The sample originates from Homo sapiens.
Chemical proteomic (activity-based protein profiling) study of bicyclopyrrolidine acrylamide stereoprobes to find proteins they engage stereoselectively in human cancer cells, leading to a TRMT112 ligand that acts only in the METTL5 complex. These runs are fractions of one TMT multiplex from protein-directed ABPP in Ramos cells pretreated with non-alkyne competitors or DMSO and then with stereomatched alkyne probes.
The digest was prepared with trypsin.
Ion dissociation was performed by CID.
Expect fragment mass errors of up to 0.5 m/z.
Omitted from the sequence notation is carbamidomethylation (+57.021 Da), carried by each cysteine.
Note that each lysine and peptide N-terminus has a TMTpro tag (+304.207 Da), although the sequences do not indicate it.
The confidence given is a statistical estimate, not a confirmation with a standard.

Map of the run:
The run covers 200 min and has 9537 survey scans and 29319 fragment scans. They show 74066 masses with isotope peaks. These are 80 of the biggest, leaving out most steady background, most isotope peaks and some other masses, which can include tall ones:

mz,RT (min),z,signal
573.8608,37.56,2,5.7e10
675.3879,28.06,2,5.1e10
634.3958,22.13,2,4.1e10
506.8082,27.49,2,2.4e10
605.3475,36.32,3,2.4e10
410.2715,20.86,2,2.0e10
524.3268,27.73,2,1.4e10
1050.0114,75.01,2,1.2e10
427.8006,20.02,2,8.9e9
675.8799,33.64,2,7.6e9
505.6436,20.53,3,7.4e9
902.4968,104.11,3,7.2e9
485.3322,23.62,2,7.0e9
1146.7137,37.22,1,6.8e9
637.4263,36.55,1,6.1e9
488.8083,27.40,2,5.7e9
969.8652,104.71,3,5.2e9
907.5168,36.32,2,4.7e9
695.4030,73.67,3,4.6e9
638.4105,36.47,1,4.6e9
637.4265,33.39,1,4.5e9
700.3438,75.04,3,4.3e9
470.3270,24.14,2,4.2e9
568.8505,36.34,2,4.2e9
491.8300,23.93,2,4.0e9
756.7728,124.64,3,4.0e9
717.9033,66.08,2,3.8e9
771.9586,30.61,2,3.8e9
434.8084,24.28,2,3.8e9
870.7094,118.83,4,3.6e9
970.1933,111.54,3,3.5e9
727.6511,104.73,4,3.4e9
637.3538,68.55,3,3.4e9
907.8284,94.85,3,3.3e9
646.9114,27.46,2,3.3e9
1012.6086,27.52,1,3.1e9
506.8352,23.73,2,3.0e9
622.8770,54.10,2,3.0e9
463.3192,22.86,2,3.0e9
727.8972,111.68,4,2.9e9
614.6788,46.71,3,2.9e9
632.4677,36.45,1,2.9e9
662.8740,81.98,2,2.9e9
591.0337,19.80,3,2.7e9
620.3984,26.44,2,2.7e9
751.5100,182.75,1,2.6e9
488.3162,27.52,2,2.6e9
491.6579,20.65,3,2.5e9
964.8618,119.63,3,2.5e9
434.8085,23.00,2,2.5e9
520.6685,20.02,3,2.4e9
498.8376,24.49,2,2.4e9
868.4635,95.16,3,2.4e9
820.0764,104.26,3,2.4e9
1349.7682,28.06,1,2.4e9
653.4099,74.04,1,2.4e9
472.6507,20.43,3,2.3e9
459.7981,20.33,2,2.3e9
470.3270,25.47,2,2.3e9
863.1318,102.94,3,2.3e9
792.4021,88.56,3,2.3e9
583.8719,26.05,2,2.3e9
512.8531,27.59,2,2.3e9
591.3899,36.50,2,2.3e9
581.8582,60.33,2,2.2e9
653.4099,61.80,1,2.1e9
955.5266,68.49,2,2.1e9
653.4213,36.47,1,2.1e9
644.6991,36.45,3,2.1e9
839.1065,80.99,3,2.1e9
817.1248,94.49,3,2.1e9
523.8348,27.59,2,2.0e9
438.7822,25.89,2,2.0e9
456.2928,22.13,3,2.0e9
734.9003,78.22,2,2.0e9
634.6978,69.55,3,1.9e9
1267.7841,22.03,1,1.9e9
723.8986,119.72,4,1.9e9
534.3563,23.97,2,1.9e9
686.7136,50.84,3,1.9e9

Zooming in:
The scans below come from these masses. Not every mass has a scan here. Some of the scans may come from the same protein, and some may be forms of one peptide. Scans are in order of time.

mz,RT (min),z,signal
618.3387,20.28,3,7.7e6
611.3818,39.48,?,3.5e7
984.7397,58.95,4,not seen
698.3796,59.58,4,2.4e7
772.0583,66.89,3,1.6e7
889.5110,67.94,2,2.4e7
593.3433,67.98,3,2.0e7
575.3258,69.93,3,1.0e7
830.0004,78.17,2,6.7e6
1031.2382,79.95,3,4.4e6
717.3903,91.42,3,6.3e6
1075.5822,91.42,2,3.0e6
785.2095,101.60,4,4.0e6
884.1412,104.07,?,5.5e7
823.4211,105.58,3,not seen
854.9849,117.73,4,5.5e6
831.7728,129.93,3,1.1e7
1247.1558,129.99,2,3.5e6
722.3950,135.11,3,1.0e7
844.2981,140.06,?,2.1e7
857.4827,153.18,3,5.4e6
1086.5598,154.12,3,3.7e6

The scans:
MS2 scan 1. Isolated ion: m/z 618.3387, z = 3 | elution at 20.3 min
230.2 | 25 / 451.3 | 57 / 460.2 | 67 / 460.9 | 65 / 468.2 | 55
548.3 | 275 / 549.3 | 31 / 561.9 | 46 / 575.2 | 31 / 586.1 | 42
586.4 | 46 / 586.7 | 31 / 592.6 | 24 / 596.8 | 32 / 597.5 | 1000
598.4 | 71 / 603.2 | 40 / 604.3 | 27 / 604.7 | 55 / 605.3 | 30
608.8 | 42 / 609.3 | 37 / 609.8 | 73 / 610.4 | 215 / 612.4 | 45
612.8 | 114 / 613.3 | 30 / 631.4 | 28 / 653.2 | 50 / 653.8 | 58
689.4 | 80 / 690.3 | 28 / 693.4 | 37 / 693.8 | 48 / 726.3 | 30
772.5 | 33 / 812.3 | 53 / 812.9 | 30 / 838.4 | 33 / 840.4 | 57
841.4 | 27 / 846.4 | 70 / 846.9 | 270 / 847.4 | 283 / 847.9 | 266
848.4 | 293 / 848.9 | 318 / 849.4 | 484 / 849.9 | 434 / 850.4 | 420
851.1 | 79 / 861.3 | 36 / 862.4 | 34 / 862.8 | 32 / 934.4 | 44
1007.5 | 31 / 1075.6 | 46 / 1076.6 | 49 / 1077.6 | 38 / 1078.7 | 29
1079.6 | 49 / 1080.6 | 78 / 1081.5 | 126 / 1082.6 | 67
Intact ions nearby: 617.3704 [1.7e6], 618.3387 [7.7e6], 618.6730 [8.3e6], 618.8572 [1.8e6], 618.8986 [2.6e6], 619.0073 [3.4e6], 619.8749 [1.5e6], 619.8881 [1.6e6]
Peak annotations:
* 468.2 = b1
* 548.3 = y2
* 549.3 = y2 isotope
* 612.8 = prec-H2O 3+
* 631.4 = b2
* 934.4 = b5
Possible sequences:
1) YYSSENTRPK	highly likely, 90%

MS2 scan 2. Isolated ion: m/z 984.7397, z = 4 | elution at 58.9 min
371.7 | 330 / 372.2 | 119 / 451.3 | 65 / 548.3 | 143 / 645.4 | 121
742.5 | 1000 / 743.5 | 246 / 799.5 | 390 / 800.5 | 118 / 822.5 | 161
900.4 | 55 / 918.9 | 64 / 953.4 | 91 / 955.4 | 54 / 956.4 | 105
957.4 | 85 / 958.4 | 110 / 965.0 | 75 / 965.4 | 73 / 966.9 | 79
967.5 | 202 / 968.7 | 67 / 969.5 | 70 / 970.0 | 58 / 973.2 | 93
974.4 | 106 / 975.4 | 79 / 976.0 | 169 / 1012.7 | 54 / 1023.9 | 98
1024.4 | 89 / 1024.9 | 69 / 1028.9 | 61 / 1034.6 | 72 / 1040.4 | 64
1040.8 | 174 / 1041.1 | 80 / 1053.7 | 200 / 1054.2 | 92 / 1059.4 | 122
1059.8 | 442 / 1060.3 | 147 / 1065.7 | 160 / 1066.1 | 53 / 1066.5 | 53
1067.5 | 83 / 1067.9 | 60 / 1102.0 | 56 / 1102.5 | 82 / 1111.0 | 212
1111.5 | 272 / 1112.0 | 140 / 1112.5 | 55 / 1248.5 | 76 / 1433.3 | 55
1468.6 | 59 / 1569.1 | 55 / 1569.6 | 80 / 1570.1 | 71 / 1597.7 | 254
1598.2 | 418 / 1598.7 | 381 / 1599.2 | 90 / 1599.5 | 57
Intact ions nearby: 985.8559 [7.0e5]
Peak annotations:
* 371.7 = y4 2+
* 451.3 = y1
* 548.3 = y2
* 645.4 = y3
* 742.5 = y4
* 743.5 = y4 isotope
* 799.5 = y5
* 800.5 = y5 isotope
* 900.4 = y6
* 974.4 = b15 2+
* 1023.9 = b16 2+
* 1067.5 = b17 2+
* 1102.0 = b18-H2O 2+
* 1111.5 = b18 2+
* 1248.5 = b9
* 1569.6 = b28 2+
* 1598.2 = b29 2+
Possible sequences:
1) TVFSN(+0.98)GYSSPSM(+15.99)RPDVSSPPSSSSTATTGPPPK	more likely than not, 75%

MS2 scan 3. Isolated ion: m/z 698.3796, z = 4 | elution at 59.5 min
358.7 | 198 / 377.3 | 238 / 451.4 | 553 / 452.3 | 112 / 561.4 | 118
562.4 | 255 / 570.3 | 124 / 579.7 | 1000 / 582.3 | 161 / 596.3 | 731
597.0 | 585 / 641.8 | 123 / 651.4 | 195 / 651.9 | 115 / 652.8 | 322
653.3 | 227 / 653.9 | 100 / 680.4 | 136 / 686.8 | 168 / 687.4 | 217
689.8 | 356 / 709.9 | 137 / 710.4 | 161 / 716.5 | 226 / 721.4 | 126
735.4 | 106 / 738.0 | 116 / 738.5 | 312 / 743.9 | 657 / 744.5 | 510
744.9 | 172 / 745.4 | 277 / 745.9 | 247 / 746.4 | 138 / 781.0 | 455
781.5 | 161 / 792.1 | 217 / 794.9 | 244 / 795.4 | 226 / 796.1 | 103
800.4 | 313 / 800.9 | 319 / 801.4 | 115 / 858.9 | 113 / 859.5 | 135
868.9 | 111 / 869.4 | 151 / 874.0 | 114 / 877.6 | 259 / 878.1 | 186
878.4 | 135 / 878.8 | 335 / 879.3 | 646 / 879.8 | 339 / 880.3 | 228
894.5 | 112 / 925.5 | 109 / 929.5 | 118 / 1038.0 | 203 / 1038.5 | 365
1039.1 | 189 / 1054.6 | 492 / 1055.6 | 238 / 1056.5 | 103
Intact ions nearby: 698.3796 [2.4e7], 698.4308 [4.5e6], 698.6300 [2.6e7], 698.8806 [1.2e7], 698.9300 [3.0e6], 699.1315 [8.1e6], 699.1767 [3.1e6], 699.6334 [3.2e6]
Peak annotations:
* 451.4 = y1
* 452.3 = y1 isotope
* 561.4 = y2-H2O
* 562.4 = y2-NH3
* 579.7 = y13 3+ or y2
* 596.3 = b8 2+
* 652.8 = b9 2+
* 686.8 = y10 2+
* 709.9 = b10 2+
* 716.5 = y3
* 721.4 = b4
* 743.9 = y11 2+
* 781.0 = b19 3+
* 794.9 = b12 2+
* 800.9 = y12 2+
* 858.9 = b13 2+
* 868.9 = y13 2+
* 894.5 = b14 2+
* 925.5 = b6
* 1038.5 = b17 2+
* 1054.6 = b7
* 1055.6 = b7 isotope
Possible sequences:
1) ITTTFGEHLNAVQASAEHQK	almost certain, 99%

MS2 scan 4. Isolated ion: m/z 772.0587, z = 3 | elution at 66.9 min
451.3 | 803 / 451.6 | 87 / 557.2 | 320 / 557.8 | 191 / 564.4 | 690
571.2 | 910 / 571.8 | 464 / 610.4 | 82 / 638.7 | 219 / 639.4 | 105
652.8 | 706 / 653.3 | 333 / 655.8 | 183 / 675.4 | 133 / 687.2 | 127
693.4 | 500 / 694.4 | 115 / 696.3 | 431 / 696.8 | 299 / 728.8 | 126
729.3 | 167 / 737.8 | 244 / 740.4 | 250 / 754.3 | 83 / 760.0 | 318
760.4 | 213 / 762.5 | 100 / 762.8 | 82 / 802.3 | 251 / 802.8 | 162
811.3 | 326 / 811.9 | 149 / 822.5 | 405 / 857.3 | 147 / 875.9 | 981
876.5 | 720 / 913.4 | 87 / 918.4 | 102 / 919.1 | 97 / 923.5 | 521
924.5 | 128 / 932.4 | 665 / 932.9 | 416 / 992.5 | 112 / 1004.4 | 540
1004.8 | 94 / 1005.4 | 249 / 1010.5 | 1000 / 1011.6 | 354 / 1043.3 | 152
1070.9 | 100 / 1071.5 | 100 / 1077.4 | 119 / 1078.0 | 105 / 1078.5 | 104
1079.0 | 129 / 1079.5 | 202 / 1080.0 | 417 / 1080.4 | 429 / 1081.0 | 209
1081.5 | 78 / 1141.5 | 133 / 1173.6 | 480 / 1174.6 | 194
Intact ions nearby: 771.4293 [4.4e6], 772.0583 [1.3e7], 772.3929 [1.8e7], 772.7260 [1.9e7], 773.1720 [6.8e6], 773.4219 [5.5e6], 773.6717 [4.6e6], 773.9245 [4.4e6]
Peak annotations:
* 451.3 = y1
* 564.4 = y2
* 571.2 = b7 2+
* 610.4 = b3
* 652.8 = b8 2+
* 655.8 = y8 2+
* 675.4 = y3-H2O
* 687.2 = b9-H2O 2+
* 693.4 = y3
* 694.4 = y3 isotope
* 696.3 = b9 2+
* 729.3 = y9 2+
* 737.8 = b10-H2O 2+
* 802.3 = b11-H2O 2+
* 811.3 = b11 2+
* 822.5 = y4
* 857.3 = b5
* 875.9 = b12 2+
* 923.5 = y5
* 924.5 = y5 isotope
* 932.4 = b13 2+
* 992.5 = y6-H2O
* 1004.4 = b6
* 1010.5 = y6
* 1011.6 = y6 isotope
* 1141.5 = b7
* 1173.6 = y7
* 1174.6 = y7 isotope
Possible sequences:
1) SAFSCFHYSTEEIK	almost certain, 99%

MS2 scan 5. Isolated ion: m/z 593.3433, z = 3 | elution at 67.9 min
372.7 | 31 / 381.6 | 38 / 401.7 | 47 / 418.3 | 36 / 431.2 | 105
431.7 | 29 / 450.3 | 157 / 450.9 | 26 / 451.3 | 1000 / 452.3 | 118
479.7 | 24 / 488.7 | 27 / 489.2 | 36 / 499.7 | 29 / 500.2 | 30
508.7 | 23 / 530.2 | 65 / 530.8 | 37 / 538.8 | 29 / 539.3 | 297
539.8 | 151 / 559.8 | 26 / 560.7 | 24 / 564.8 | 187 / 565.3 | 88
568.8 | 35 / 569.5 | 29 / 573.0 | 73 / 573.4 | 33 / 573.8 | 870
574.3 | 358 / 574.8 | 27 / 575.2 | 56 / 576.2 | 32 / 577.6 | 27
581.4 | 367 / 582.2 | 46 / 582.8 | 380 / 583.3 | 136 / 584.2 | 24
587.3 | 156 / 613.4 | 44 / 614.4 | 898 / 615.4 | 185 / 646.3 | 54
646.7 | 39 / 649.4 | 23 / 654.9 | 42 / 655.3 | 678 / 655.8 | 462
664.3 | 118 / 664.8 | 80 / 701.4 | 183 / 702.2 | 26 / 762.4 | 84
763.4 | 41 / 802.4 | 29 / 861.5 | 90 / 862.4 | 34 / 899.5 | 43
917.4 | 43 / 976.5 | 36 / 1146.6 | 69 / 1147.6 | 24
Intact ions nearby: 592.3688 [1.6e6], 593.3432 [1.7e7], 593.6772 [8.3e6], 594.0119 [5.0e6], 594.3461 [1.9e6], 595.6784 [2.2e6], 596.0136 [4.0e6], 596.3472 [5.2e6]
Peak annotations:
* 401.7 = y4 2+
* 418.3 = b1
* 431.2 = b6 2+
* 450.3 = y5-H2O 2+
* 451.3 = y1
* 452.3 = y1 isotope
* 539.3 = b8 2+
* 565.3 = y7 2+
* 573.8 = b9-H2O 2+
* 582.8 = b9 2+
* 587.3 = prec-H2O 3+
* 614.4 = y2
* 615.4 = y2 isotope
* 649.4 = b4
* 655.3 = b10-H2O 2+
* 664.3 = b10 2+
* 701.4 = y3
* 702.2 = y3 isotope
* 762.4 = b5
* 763.4 = b5 isotope
* 802.4 = y4
* 861.5 = b6
* 862.4 = b6 isotope
* 899.5 = y5-H2O
* 917.4 = y5
* 976.5 = b7
* 1146.6 = b9-H2O
* 1147.6 = b9-H2O isotope
Possible sequences:
1) ISGSLVDTSYK	almost certain, 99%

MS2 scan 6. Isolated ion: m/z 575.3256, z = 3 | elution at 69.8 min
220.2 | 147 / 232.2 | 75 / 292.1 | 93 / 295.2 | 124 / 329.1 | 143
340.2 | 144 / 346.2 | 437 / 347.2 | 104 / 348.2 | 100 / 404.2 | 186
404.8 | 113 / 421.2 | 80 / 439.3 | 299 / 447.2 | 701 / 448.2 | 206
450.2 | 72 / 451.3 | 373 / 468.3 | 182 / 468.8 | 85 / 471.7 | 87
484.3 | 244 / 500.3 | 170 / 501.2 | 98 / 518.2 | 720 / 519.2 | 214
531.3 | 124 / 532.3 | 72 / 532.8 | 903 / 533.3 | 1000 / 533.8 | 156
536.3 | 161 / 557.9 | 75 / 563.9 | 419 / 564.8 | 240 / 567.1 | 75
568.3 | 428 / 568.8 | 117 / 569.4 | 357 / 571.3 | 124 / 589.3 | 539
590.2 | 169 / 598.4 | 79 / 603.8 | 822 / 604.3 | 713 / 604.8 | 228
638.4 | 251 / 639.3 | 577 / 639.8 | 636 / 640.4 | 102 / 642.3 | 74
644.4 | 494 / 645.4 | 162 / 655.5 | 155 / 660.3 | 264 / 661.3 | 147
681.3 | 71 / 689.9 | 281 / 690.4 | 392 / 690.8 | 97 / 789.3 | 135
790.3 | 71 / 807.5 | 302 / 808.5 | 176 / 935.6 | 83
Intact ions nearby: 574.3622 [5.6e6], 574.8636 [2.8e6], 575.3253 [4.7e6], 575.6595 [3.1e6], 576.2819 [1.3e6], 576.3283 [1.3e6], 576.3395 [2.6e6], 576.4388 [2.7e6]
Peak annotations:
* 232.2 = y2
* 295.2 = y6 2+
* 329.1 = y3-NH3
* 346.2 = y3
* 447.2 = y4
* 448.2 = y4 isotope
* 450.2 = y9-H2O 2+
* 500.3 = y5-H2O
* 518.2 = y5
* 519.2 = y5 isotope
* 531.3 = b2
* 533.3 = b6 2+
* 568.3 = b7 2+
* 571.3 = y6-H2O
* 589.3 = y6
* 590.2 = y6 isotope
* 603.8 = b8 2+
* 639.8 = b9 2+
* 642.3 = y7-H2O
* 644.4 = b3
* 645.4 = b3 isotope
* 660.3 = y7
* 661.3 = y7 isotope
* 690.4 = b10 2+
* 789.3 = y8
* 790.3 = y8 isotope
* 807.5 = b4
* 808.5 = b4 isotope
* 935.6 = b5
Possible sequences:
1) LILYQEAAATNGR	almost certain, 99%

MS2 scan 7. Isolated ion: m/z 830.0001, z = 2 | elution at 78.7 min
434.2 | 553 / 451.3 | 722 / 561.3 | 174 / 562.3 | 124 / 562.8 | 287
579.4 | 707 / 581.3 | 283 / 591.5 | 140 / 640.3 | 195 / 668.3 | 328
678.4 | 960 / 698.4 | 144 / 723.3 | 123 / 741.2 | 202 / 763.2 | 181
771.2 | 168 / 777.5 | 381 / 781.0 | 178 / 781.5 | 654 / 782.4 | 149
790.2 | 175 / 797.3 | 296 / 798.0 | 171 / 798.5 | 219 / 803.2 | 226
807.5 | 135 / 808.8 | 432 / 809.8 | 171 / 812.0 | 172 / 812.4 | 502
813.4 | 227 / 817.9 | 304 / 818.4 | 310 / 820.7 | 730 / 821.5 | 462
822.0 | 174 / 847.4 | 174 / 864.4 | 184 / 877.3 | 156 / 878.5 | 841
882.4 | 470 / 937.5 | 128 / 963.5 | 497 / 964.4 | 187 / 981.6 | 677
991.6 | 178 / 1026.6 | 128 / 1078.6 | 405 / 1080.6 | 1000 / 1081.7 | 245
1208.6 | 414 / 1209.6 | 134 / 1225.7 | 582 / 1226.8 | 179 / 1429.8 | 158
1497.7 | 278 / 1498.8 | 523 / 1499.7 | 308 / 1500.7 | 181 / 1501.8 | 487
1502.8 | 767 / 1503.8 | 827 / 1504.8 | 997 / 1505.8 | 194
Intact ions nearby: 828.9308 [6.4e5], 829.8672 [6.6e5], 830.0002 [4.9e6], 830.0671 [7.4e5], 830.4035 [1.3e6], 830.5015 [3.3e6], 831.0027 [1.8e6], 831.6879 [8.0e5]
Peak annotations:
* 434.2 = b1
* 451.3 = y1
* 561.3 = y2-H2O
* 579.4 = y2
* 581.3 = b2
* 640.3 = a3
* 668.3 = b3
* 678.4 = y3
* 777.5 = y4
* 781.5 = b4
* 782.4 = b4 isotope
* 820.7 = prec-H2O 2+
* 864.4 = b5-H2O
* 878.5 = y5
* 882.4 = b5
* 963.5 = b6-H2O
* 964.4 = b6-H2O isotope
* 981.6 = b6
* 991.6 = y6
* 1078.6 = y7
* 1080.6 = b7
* 1081.7 = b7 isotope
* 1208.6 = b8
* 1209.6 = b8 isotope
* 1225.7 = y8
* 1226.8 = y8 isotope
Possible sequences:
1) EFSITVVQK	almost certain, 99%

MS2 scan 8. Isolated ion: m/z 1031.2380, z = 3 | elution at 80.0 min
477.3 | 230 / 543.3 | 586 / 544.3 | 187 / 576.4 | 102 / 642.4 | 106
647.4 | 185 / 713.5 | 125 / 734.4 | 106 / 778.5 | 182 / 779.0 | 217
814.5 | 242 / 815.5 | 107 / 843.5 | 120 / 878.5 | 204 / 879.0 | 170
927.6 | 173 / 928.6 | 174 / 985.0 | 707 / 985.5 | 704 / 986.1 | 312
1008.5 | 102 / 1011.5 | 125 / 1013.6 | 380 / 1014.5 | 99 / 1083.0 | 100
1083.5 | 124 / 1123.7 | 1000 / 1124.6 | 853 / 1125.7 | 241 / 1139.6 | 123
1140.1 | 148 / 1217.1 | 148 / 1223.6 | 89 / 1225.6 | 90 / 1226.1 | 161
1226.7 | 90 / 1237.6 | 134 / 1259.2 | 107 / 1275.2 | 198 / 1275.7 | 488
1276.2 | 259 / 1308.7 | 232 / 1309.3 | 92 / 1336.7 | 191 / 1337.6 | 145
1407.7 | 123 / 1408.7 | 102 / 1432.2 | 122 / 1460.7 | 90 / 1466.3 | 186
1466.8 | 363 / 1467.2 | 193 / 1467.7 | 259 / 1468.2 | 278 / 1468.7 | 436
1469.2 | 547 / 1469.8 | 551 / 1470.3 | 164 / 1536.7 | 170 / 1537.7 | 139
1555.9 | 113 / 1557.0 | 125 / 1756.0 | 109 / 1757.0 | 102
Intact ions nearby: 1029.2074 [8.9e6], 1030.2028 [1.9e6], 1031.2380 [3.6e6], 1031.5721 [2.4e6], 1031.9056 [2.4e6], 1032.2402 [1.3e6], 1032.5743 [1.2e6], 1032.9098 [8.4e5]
Peak annotations:
* 477.3 = b2
* 543.3 = y5
* 544.3 = y5 isotope
* 576.4 = b3
* 642.4 = y6
* 647.4 = b4
* 713.5 = y7
* 734.4 = b5
* 778.5 = y12 2+
* 814.5 = y8
* 815.5 = y8 isotope
* 843.5 = y13 2+
* 878.5 = y14 2+
* 927.6 = y9
* 928.6 = y15 2+
* 985.0 = b13 2+
* 1008.5 = b7
* 1083.5 = b15 2+
* 1123.7 = y11
* 1124.6 = y11 isotope
* 1140.1 = b16 2+
* 1223.6 = y20 2+
* 1226.1 = b18 2+
* 1237.6 = b9
* 1275.7 = b19 2+
* 1308.7 = y22 2+ or a10
* 1336.7 = b10
* 1337.6 = b10 isotope
* 1407.7 = b11
* 1536.7 = b12
* 1537.7 = b12 isotope
* 1555.9 = y12
* 1557.0 = y12 isotope
* 1756.0 = y14
* 1757.0 = y14 isotope
Possible sequences:
1) GDVASCNTQVAEKPVLTAVPGITR	almost certain, 99%

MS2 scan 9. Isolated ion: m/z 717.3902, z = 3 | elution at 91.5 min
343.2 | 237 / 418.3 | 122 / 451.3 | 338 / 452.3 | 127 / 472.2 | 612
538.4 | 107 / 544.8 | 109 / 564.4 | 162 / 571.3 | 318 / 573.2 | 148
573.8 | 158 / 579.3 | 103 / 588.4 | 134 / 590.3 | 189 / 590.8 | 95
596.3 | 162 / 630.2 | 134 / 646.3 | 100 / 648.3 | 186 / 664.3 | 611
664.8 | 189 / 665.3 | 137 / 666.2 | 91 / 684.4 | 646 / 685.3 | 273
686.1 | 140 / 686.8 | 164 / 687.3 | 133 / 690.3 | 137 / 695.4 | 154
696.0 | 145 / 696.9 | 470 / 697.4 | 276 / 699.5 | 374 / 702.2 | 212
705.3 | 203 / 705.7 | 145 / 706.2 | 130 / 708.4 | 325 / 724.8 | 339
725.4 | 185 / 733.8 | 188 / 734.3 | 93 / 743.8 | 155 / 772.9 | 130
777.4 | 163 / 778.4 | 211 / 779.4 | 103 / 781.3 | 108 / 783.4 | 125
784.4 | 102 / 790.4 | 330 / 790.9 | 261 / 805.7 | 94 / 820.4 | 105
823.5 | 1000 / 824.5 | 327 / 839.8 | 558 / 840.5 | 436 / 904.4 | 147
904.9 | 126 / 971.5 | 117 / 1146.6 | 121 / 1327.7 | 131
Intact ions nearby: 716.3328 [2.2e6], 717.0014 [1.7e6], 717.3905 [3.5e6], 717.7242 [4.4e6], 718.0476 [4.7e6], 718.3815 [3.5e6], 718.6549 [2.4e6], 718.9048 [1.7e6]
Peak annotations:
* 343.2 = y3
* 472.2 = y4
* 571.3 = y5
* 590.3 = b8 2+
* 596.3 = b3
* 664.3 = y12 2+
* 684.4 = y6
* 685.3 = y6 isotope
* 695.4 = b4
* 724.8 = b11-H2O 2+
* 733.8 = b11 2+
* 778.4 = y14 2+
* 783.4 = y7
* 790.4 = b12 2+
* 823.5 = b5
* 824.5 = b5 isotope
* 839.8 = b13 2+
* 971.5 = y9
* 1327.7 = y12
Possible sequences:
1) SFGVQPCVSTVLVEPAR	almost certain, 99%

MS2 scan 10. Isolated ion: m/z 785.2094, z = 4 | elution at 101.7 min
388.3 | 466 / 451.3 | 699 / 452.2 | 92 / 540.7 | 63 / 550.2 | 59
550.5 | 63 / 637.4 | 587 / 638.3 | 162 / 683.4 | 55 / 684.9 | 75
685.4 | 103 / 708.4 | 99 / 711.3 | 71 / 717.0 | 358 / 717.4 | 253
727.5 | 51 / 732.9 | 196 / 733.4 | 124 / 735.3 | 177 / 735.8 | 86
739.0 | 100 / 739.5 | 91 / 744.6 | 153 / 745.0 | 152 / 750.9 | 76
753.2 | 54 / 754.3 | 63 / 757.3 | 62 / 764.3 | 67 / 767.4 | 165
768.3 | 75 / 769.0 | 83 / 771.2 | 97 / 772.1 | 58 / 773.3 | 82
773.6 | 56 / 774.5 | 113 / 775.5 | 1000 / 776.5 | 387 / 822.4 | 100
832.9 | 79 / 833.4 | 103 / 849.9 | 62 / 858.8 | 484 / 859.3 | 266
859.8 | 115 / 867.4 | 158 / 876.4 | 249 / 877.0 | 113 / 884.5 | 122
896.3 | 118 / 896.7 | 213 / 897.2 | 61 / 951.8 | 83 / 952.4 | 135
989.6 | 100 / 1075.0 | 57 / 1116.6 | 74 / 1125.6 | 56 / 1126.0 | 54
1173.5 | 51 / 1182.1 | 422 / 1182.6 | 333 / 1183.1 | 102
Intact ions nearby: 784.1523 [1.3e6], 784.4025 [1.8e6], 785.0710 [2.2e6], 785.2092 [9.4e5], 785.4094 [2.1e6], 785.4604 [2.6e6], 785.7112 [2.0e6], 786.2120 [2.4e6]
Peak annotations:
* 388.3 = y4 2+
* 451.3 = y1
* 452.2 = y1 isotope
* 540.7 = b4 2+
* 550.5 = y2
* 683.4 = b7 2+
* 684.9 = y10-H2O 2+
* 732.9 = b8 2+
* 775.5 = y4
* 776.5 = y4 isotope
* 832.9 = b10 2+
* 876.4 = b11 2+
* 989.6 = y6
* 1075.0 = b15 2+
* 1116.6 = b16-H2O 2+
* 1125.6 = b16 2+
* 1182.1 = b17 2+
Possible sequences:
1) IKDN(+0.98)GDLVLSSPSNVTLPQVK	highly likely, 95%

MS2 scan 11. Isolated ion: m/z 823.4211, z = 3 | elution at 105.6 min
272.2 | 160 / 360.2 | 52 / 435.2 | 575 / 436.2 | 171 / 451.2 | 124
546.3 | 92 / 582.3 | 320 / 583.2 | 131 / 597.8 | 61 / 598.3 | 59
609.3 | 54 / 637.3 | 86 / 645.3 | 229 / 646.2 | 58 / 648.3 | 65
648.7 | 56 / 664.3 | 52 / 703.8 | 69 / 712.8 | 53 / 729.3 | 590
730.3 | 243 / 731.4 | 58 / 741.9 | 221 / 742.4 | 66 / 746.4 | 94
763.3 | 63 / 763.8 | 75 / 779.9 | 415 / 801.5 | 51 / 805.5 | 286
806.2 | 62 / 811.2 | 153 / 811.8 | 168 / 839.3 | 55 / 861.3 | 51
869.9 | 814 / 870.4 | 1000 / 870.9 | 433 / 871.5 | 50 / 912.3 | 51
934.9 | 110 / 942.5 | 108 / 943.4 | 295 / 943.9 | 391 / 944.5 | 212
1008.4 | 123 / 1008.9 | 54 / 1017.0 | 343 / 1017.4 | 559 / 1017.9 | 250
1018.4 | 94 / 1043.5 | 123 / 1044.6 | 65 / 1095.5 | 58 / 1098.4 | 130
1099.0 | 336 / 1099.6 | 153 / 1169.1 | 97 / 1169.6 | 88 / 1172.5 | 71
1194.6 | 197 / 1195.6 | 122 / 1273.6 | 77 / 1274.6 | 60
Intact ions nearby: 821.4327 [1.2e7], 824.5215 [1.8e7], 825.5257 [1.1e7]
Peak annotations:
* 272.2 = y2
* 435.2 = y3
* 436.2 = y3 isotope
* 546.3 = b2
* 582.3 = y4
* 583.2 = y4 isotope
* 637.3 = y10 2+
* 645.3 = b3
* 646.2 = b3 isotope
* 648.3 = b9 2+
* 703.8 = b10-H2O 2+
* 712.8 = b10 2+
* 729.3 = y5
* 730.3 = y5 isotope
* 746.4 = b4
* 763.3 = b11 2+
* 805.5 = a5
* 870.4 = b13 2+
* 912.3 = y15 2+
* 934.9 = b14-H2O 2+ or b14-NH3 2+
* 942.5 = y7
* 943.9 = b14 2+
* 1017.4 = b15 2+
* 1043.5 = y8
* 1044.6 = y8 isotope
* 1095.5 = b7
* 1099.0 = b16 2+
* 1172.5 = y9
* 1194.6 = b8
* 1195.6 = b8 isotope
* 1273.6 = y10
* 1274.6 = y10 isotope
Possible sequences:
1) QLVTSM(+15.99)DVTETNVFFYPR selected as M+1	almost certain, 99%

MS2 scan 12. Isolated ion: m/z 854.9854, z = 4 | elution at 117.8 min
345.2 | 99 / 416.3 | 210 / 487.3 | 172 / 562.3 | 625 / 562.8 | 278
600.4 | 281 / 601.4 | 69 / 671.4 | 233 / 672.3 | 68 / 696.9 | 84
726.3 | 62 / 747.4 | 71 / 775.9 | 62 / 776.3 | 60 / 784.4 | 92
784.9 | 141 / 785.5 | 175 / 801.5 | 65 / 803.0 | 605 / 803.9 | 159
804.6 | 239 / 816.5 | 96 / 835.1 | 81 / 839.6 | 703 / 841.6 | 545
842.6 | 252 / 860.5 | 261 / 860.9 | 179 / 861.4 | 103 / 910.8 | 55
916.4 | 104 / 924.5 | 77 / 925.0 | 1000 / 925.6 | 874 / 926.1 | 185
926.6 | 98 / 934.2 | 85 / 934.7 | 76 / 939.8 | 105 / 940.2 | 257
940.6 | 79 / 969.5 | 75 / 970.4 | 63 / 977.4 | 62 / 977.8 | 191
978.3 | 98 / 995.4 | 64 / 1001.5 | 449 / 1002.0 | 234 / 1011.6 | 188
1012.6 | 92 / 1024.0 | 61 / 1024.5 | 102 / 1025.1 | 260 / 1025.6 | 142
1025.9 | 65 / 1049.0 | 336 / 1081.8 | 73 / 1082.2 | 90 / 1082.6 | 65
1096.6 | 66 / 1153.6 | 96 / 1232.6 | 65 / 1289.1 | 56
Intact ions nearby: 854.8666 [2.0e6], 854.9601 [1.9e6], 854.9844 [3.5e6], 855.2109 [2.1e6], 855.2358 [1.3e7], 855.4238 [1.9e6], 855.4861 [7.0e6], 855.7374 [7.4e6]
Peak annotations:
* 345.2 = y3
* 416.3 = y4
* 487.3 = y5
* 562.3 = b5 2+
* 600.4 = y6
* 601.4 = y6 isotope
* 671.4 = y7
* 672.3 = y7 isotope
* 696.9 = b8 2+
* 747.4 = b9 2+
* 784.4 = y8
* 784.9 = y17 2+
* 841.6 = y9
* 842.6 = y9 isotope
* 860.5 = b11 2+
* 925.0 = b12 2+
* 1011.6 = y11
* 1012.6 = y11 isotope
* 1024.5 = b14 2+
* 1153.6 = b17 2+
Possible sequences:
1) DGTLKPGDTIIEPTSGNTGIGLALAAAVR	almost certain, 99%

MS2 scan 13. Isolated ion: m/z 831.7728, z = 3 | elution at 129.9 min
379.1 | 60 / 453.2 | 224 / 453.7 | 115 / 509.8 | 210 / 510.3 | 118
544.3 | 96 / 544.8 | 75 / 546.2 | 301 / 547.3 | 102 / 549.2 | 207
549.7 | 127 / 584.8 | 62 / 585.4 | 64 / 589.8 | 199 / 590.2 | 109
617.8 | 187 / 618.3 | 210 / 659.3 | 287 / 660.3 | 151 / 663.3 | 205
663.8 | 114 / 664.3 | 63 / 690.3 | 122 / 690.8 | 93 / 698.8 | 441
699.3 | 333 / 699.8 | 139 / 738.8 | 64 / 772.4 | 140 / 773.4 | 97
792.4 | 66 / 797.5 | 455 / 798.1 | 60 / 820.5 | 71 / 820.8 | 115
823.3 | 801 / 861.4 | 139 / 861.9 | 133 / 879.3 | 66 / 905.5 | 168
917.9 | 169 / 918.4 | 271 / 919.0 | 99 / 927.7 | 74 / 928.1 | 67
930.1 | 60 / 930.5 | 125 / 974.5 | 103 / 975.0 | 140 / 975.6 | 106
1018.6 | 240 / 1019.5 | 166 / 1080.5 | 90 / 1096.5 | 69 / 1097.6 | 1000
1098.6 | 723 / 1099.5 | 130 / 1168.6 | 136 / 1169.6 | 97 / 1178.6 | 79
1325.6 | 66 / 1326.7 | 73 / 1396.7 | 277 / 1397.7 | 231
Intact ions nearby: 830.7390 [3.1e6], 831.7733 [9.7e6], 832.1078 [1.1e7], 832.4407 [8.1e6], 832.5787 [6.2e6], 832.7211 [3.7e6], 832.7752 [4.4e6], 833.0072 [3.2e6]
Peak annotations:
* 546.2 = y4
* 547.3 = y4 isotope
* 549.2 = y9 2+
* 584.8 = y10 2+
* 659.3 = y5
* 660.3 = y5 isotope
* 663.3 = b9 2+
* 698.8 = b10 2+
* 772.4 = y6
* 792.4 = b5
* 861.4 = b13 2+
* 905.5 = b6
* 917.9 = b14 2+
* 975.0 = b15 2+
* 1018.6 = b7
* 1019.5 = b7 isotope
* 1080.5 = y9-NH3
* 1097.6 = y9
* 1098.6 = y9 isotope
* 1168.6 = y10
* 1169.6 = y10 isotope
* 1178.6 = b8
* 1325.6 = b9
* 1396.7 = b10
* 1397.7 = b10 isotope
Possible sequences:
1) QSSANLLCFAPDLIINEQR	almost certain, 99%

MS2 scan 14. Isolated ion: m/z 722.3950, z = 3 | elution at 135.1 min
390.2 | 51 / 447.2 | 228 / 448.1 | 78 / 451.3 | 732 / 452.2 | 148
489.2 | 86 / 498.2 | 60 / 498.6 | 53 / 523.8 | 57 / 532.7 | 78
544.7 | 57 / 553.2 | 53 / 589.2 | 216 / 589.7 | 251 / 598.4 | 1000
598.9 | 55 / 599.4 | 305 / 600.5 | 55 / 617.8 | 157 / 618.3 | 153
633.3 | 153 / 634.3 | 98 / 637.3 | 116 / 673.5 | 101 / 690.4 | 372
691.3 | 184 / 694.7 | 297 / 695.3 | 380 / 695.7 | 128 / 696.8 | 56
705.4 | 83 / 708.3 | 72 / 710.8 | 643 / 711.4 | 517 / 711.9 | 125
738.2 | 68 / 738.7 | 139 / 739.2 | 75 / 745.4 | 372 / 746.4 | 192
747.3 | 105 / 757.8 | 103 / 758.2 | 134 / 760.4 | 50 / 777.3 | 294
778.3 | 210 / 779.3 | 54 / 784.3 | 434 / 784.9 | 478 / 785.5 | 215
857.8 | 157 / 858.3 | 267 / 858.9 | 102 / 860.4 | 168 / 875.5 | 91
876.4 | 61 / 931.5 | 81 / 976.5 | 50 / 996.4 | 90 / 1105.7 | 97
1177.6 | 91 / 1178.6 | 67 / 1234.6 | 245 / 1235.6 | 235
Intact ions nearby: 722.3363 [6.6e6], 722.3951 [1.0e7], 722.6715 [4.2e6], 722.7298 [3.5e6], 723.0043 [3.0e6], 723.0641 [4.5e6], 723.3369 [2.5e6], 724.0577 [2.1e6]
Peak annotations:
* 390.2 = a1
* 451.3 = y1
* 452.2 = y1 isotope
* 489.2 = b6 2+
* 553.2 = b7 2+
* 598.4 = y2
* 617.8 = b8 2+
* 633.3 = b3
* 711.4 = b9 2+
* 745.4 = y3
* 757.8 = y9-H2O 2+
* 784.9 = b10 2+
* 857.8 = b11 2+
* 875.5 = b5
* 876.4 = b5 isotope
* 931.5 = y4
* 976.5 = b6
* 1105.7 = b7
* 1234.6 = b8
* 1235.6 = b8 isotope
Possible sequences:
1) LNTLETEEWFFK	almost certain, 99%

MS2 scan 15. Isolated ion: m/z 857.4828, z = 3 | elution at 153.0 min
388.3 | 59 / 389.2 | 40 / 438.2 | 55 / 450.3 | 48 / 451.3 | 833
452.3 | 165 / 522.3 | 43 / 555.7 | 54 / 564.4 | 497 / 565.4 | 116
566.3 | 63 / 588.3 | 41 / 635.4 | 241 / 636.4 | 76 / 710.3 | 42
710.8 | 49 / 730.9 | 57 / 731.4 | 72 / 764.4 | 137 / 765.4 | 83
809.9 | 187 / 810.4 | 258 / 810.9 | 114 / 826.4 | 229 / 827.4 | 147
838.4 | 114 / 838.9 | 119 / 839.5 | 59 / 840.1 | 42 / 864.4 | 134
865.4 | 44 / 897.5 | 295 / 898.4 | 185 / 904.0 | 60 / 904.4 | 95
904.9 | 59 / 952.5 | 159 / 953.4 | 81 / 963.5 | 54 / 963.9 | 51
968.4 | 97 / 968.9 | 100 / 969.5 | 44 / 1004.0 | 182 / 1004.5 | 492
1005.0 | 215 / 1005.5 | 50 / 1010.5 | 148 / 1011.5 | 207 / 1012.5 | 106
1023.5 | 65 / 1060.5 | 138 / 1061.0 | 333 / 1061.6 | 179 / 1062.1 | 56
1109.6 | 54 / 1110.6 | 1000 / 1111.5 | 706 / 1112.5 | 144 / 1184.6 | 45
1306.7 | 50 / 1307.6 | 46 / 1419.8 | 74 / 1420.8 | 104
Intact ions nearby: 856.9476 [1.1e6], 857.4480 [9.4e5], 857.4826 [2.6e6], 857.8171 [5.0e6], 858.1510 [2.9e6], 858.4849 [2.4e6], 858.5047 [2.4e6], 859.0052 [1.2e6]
Peak annotations:
* 451.3 = y1
* 452.3 = y1 isotope
* 564.4 = y2
* 565.4 = y2 isotope
* 635.4 = y3
* 710.3 = b10 2+
* 731.4 = y11 2+
* 764.4 = y4
* 810.4 = b12 2+
* 838.9 = b13 2+
* 864.4 = b5
* 865.4 = b5 isotope
* 904.4 = b14 2+
* 952.5 = y6
* 953.4 = y6 isotope
* 968.9 = b15 2+
* 1004.5 = b16 2+
* 1011.5 = b6
* 1012.5 = b6 isotope
* 1023.5 = y7
* 1061.0 = b17 2+
* 1110.6 = b7
* 1111.5 = b7 isotope
* 1306.7 = b9
* 1307.6 = b9 isotope
* 1419.8 = b10
Possible sequences:
1) ETETVFVPVIQAGMEALK	almost certain, 99%

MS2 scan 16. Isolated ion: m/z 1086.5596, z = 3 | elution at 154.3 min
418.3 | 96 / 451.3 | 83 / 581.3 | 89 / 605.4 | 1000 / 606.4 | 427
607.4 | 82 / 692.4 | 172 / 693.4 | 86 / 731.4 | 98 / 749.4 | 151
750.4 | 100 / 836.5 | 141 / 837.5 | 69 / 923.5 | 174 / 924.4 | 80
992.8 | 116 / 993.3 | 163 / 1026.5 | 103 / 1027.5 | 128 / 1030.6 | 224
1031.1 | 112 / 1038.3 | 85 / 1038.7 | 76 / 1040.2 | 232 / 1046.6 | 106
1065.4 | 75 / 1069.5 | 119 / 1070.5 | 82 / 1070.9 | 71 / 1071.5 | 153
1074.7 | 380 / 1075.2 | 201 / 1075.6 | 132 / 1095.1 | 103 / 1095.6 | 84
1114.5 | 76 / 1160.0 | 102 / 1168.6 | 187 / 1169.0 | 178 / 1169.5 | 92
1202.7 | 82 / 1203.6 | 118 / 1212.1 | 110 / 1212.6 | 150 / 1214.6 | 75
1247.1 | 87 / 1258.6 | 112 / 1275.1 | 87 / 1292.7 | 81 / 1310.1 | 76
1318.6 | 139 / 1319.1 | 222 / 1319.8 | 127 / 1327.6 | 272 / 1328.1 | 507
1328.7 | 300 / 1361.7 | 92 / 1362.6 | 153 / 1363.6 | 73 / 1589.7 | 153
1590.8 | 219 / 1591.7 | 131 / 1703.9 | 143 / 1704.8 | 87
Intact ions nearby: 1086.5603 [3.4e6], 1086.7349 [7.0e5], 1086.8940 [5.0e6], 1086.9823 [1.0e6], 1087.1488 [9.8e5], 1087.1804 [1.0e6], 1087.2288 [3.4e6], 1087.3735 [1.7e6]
Peak annotations:
* 418.3 = b1
* 451.3 = y1
* 581.3 = b2
* 605.4 = y3
* 606.4 = y3 isotope
* 692.4 = y4
* 693.4 = y4 isotope
* 731.4 = y5-H2O
* 749.4 = y5
* 836.5 = y6
* 837.5 = y6 isotope
* 923.5 = y7
* 924.4 = y7 isotope
* 1026.5 = b6
* 1095.6 = b7-H2O
* 1168.6 = b17 2+
* 1202.7 = b18-H2O 2+
* 1212.1 = b18 2+
* 1214.6 = b8
* 1327.6 = b21 2+
* 1361.7 = b9
* 1589.7 = b11
Possible sequences:
1) LYTTDQSTFDILQDLEFSSGSPGK	almost certain, 99%

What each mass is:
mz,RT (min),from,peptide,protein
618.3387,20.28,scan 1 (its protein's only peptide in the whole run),YYSSENTRPK,SMC6 (rests on one peptide)
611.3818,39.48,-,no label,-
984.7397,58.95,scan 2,TVFSN(+0.98)GYSSPSM(+15.99)RPDVSSPPSSSSTATTGPPPK (uncertain),"NR3C1, if the peptide is right"
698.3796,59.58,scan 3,ITTTFGEHLNAVQASAEHQK,NDC1
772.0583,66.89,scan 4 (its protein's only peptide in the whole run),SAFSCFHYSTEEIK,CHCHD4 (rests on one peptide)
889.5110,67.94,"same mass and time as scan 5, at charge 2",ISGSLVDTSYK,NDC1
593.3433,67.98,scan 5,ISGSLVDTSYK,NDC1
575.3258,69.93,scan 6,LILYQEAAATNGR,NDC1
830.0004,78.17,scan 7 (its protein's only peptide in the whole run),EFSITVVQK,FCRLA (rests on one peptide)
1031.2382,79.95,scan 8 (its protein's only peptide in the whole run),GDVASCNTQVAEKPVLTAVPGITR,ZC3H11A (rests on one peptide)
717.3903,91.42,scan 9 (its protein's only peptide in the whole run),SFGVQPCVSTVLVEPAR,FBXO30 (rests on one peptide)
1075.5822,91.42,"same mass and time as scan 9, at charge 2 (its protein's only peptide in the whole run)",SFGVQPCVSTVLVEPAR,FBXO30 (rests on one peptide)
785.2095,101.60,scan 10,IKDN(+0.98)GDLVLSSPSNVTLPQVK,NR3C1
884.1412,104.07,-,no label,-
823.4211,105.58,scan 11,QLVTSM(+15.99)DVTETNVFFYPR selected as M+1,SEC24C
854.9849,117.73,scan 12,DGTLKPGDTIIEPTSGNTGIGLALAAAVR,CBS
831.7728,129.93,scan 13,QSSANLLCFAPDLIINEQR,NR3C1
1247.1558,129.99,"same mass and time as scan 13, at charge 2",QSSANLLCFAPDLIINEQR,NR3C1
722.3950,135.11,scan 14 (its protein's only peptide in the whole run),LNTLETEEWFFK,LYN (rests on one peptide)
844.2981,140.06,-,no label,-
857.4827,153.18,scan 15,ETETVFVPVIQAGMEALK,SEC24C
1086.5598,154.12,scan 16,LYTTDQSTFDILQDLEFSSGSPGK,NR3C1

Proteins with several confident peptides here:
- Scans 3, 5 and 6: 3 peptides of Nucleoporin NDC1 (NDC1, Q9BTX1). These scans cover residues 380-392, 618-628 and 645-664 of its 674 residues.
- Scans 10, 13 and 16: 3 peptides of Glucocorticoid receptor (NR3C1, P04150). These scans cover residues 183-206, 257-277 and 615-633 of its 777 residues. Scan 2 may belong here too.
- Scans 11 and 15: 2 peptides of Protein transport protein Sec24C (SEC24C, P53992). These scans cover residues 614-631 and 933-950 of its 1094 residues.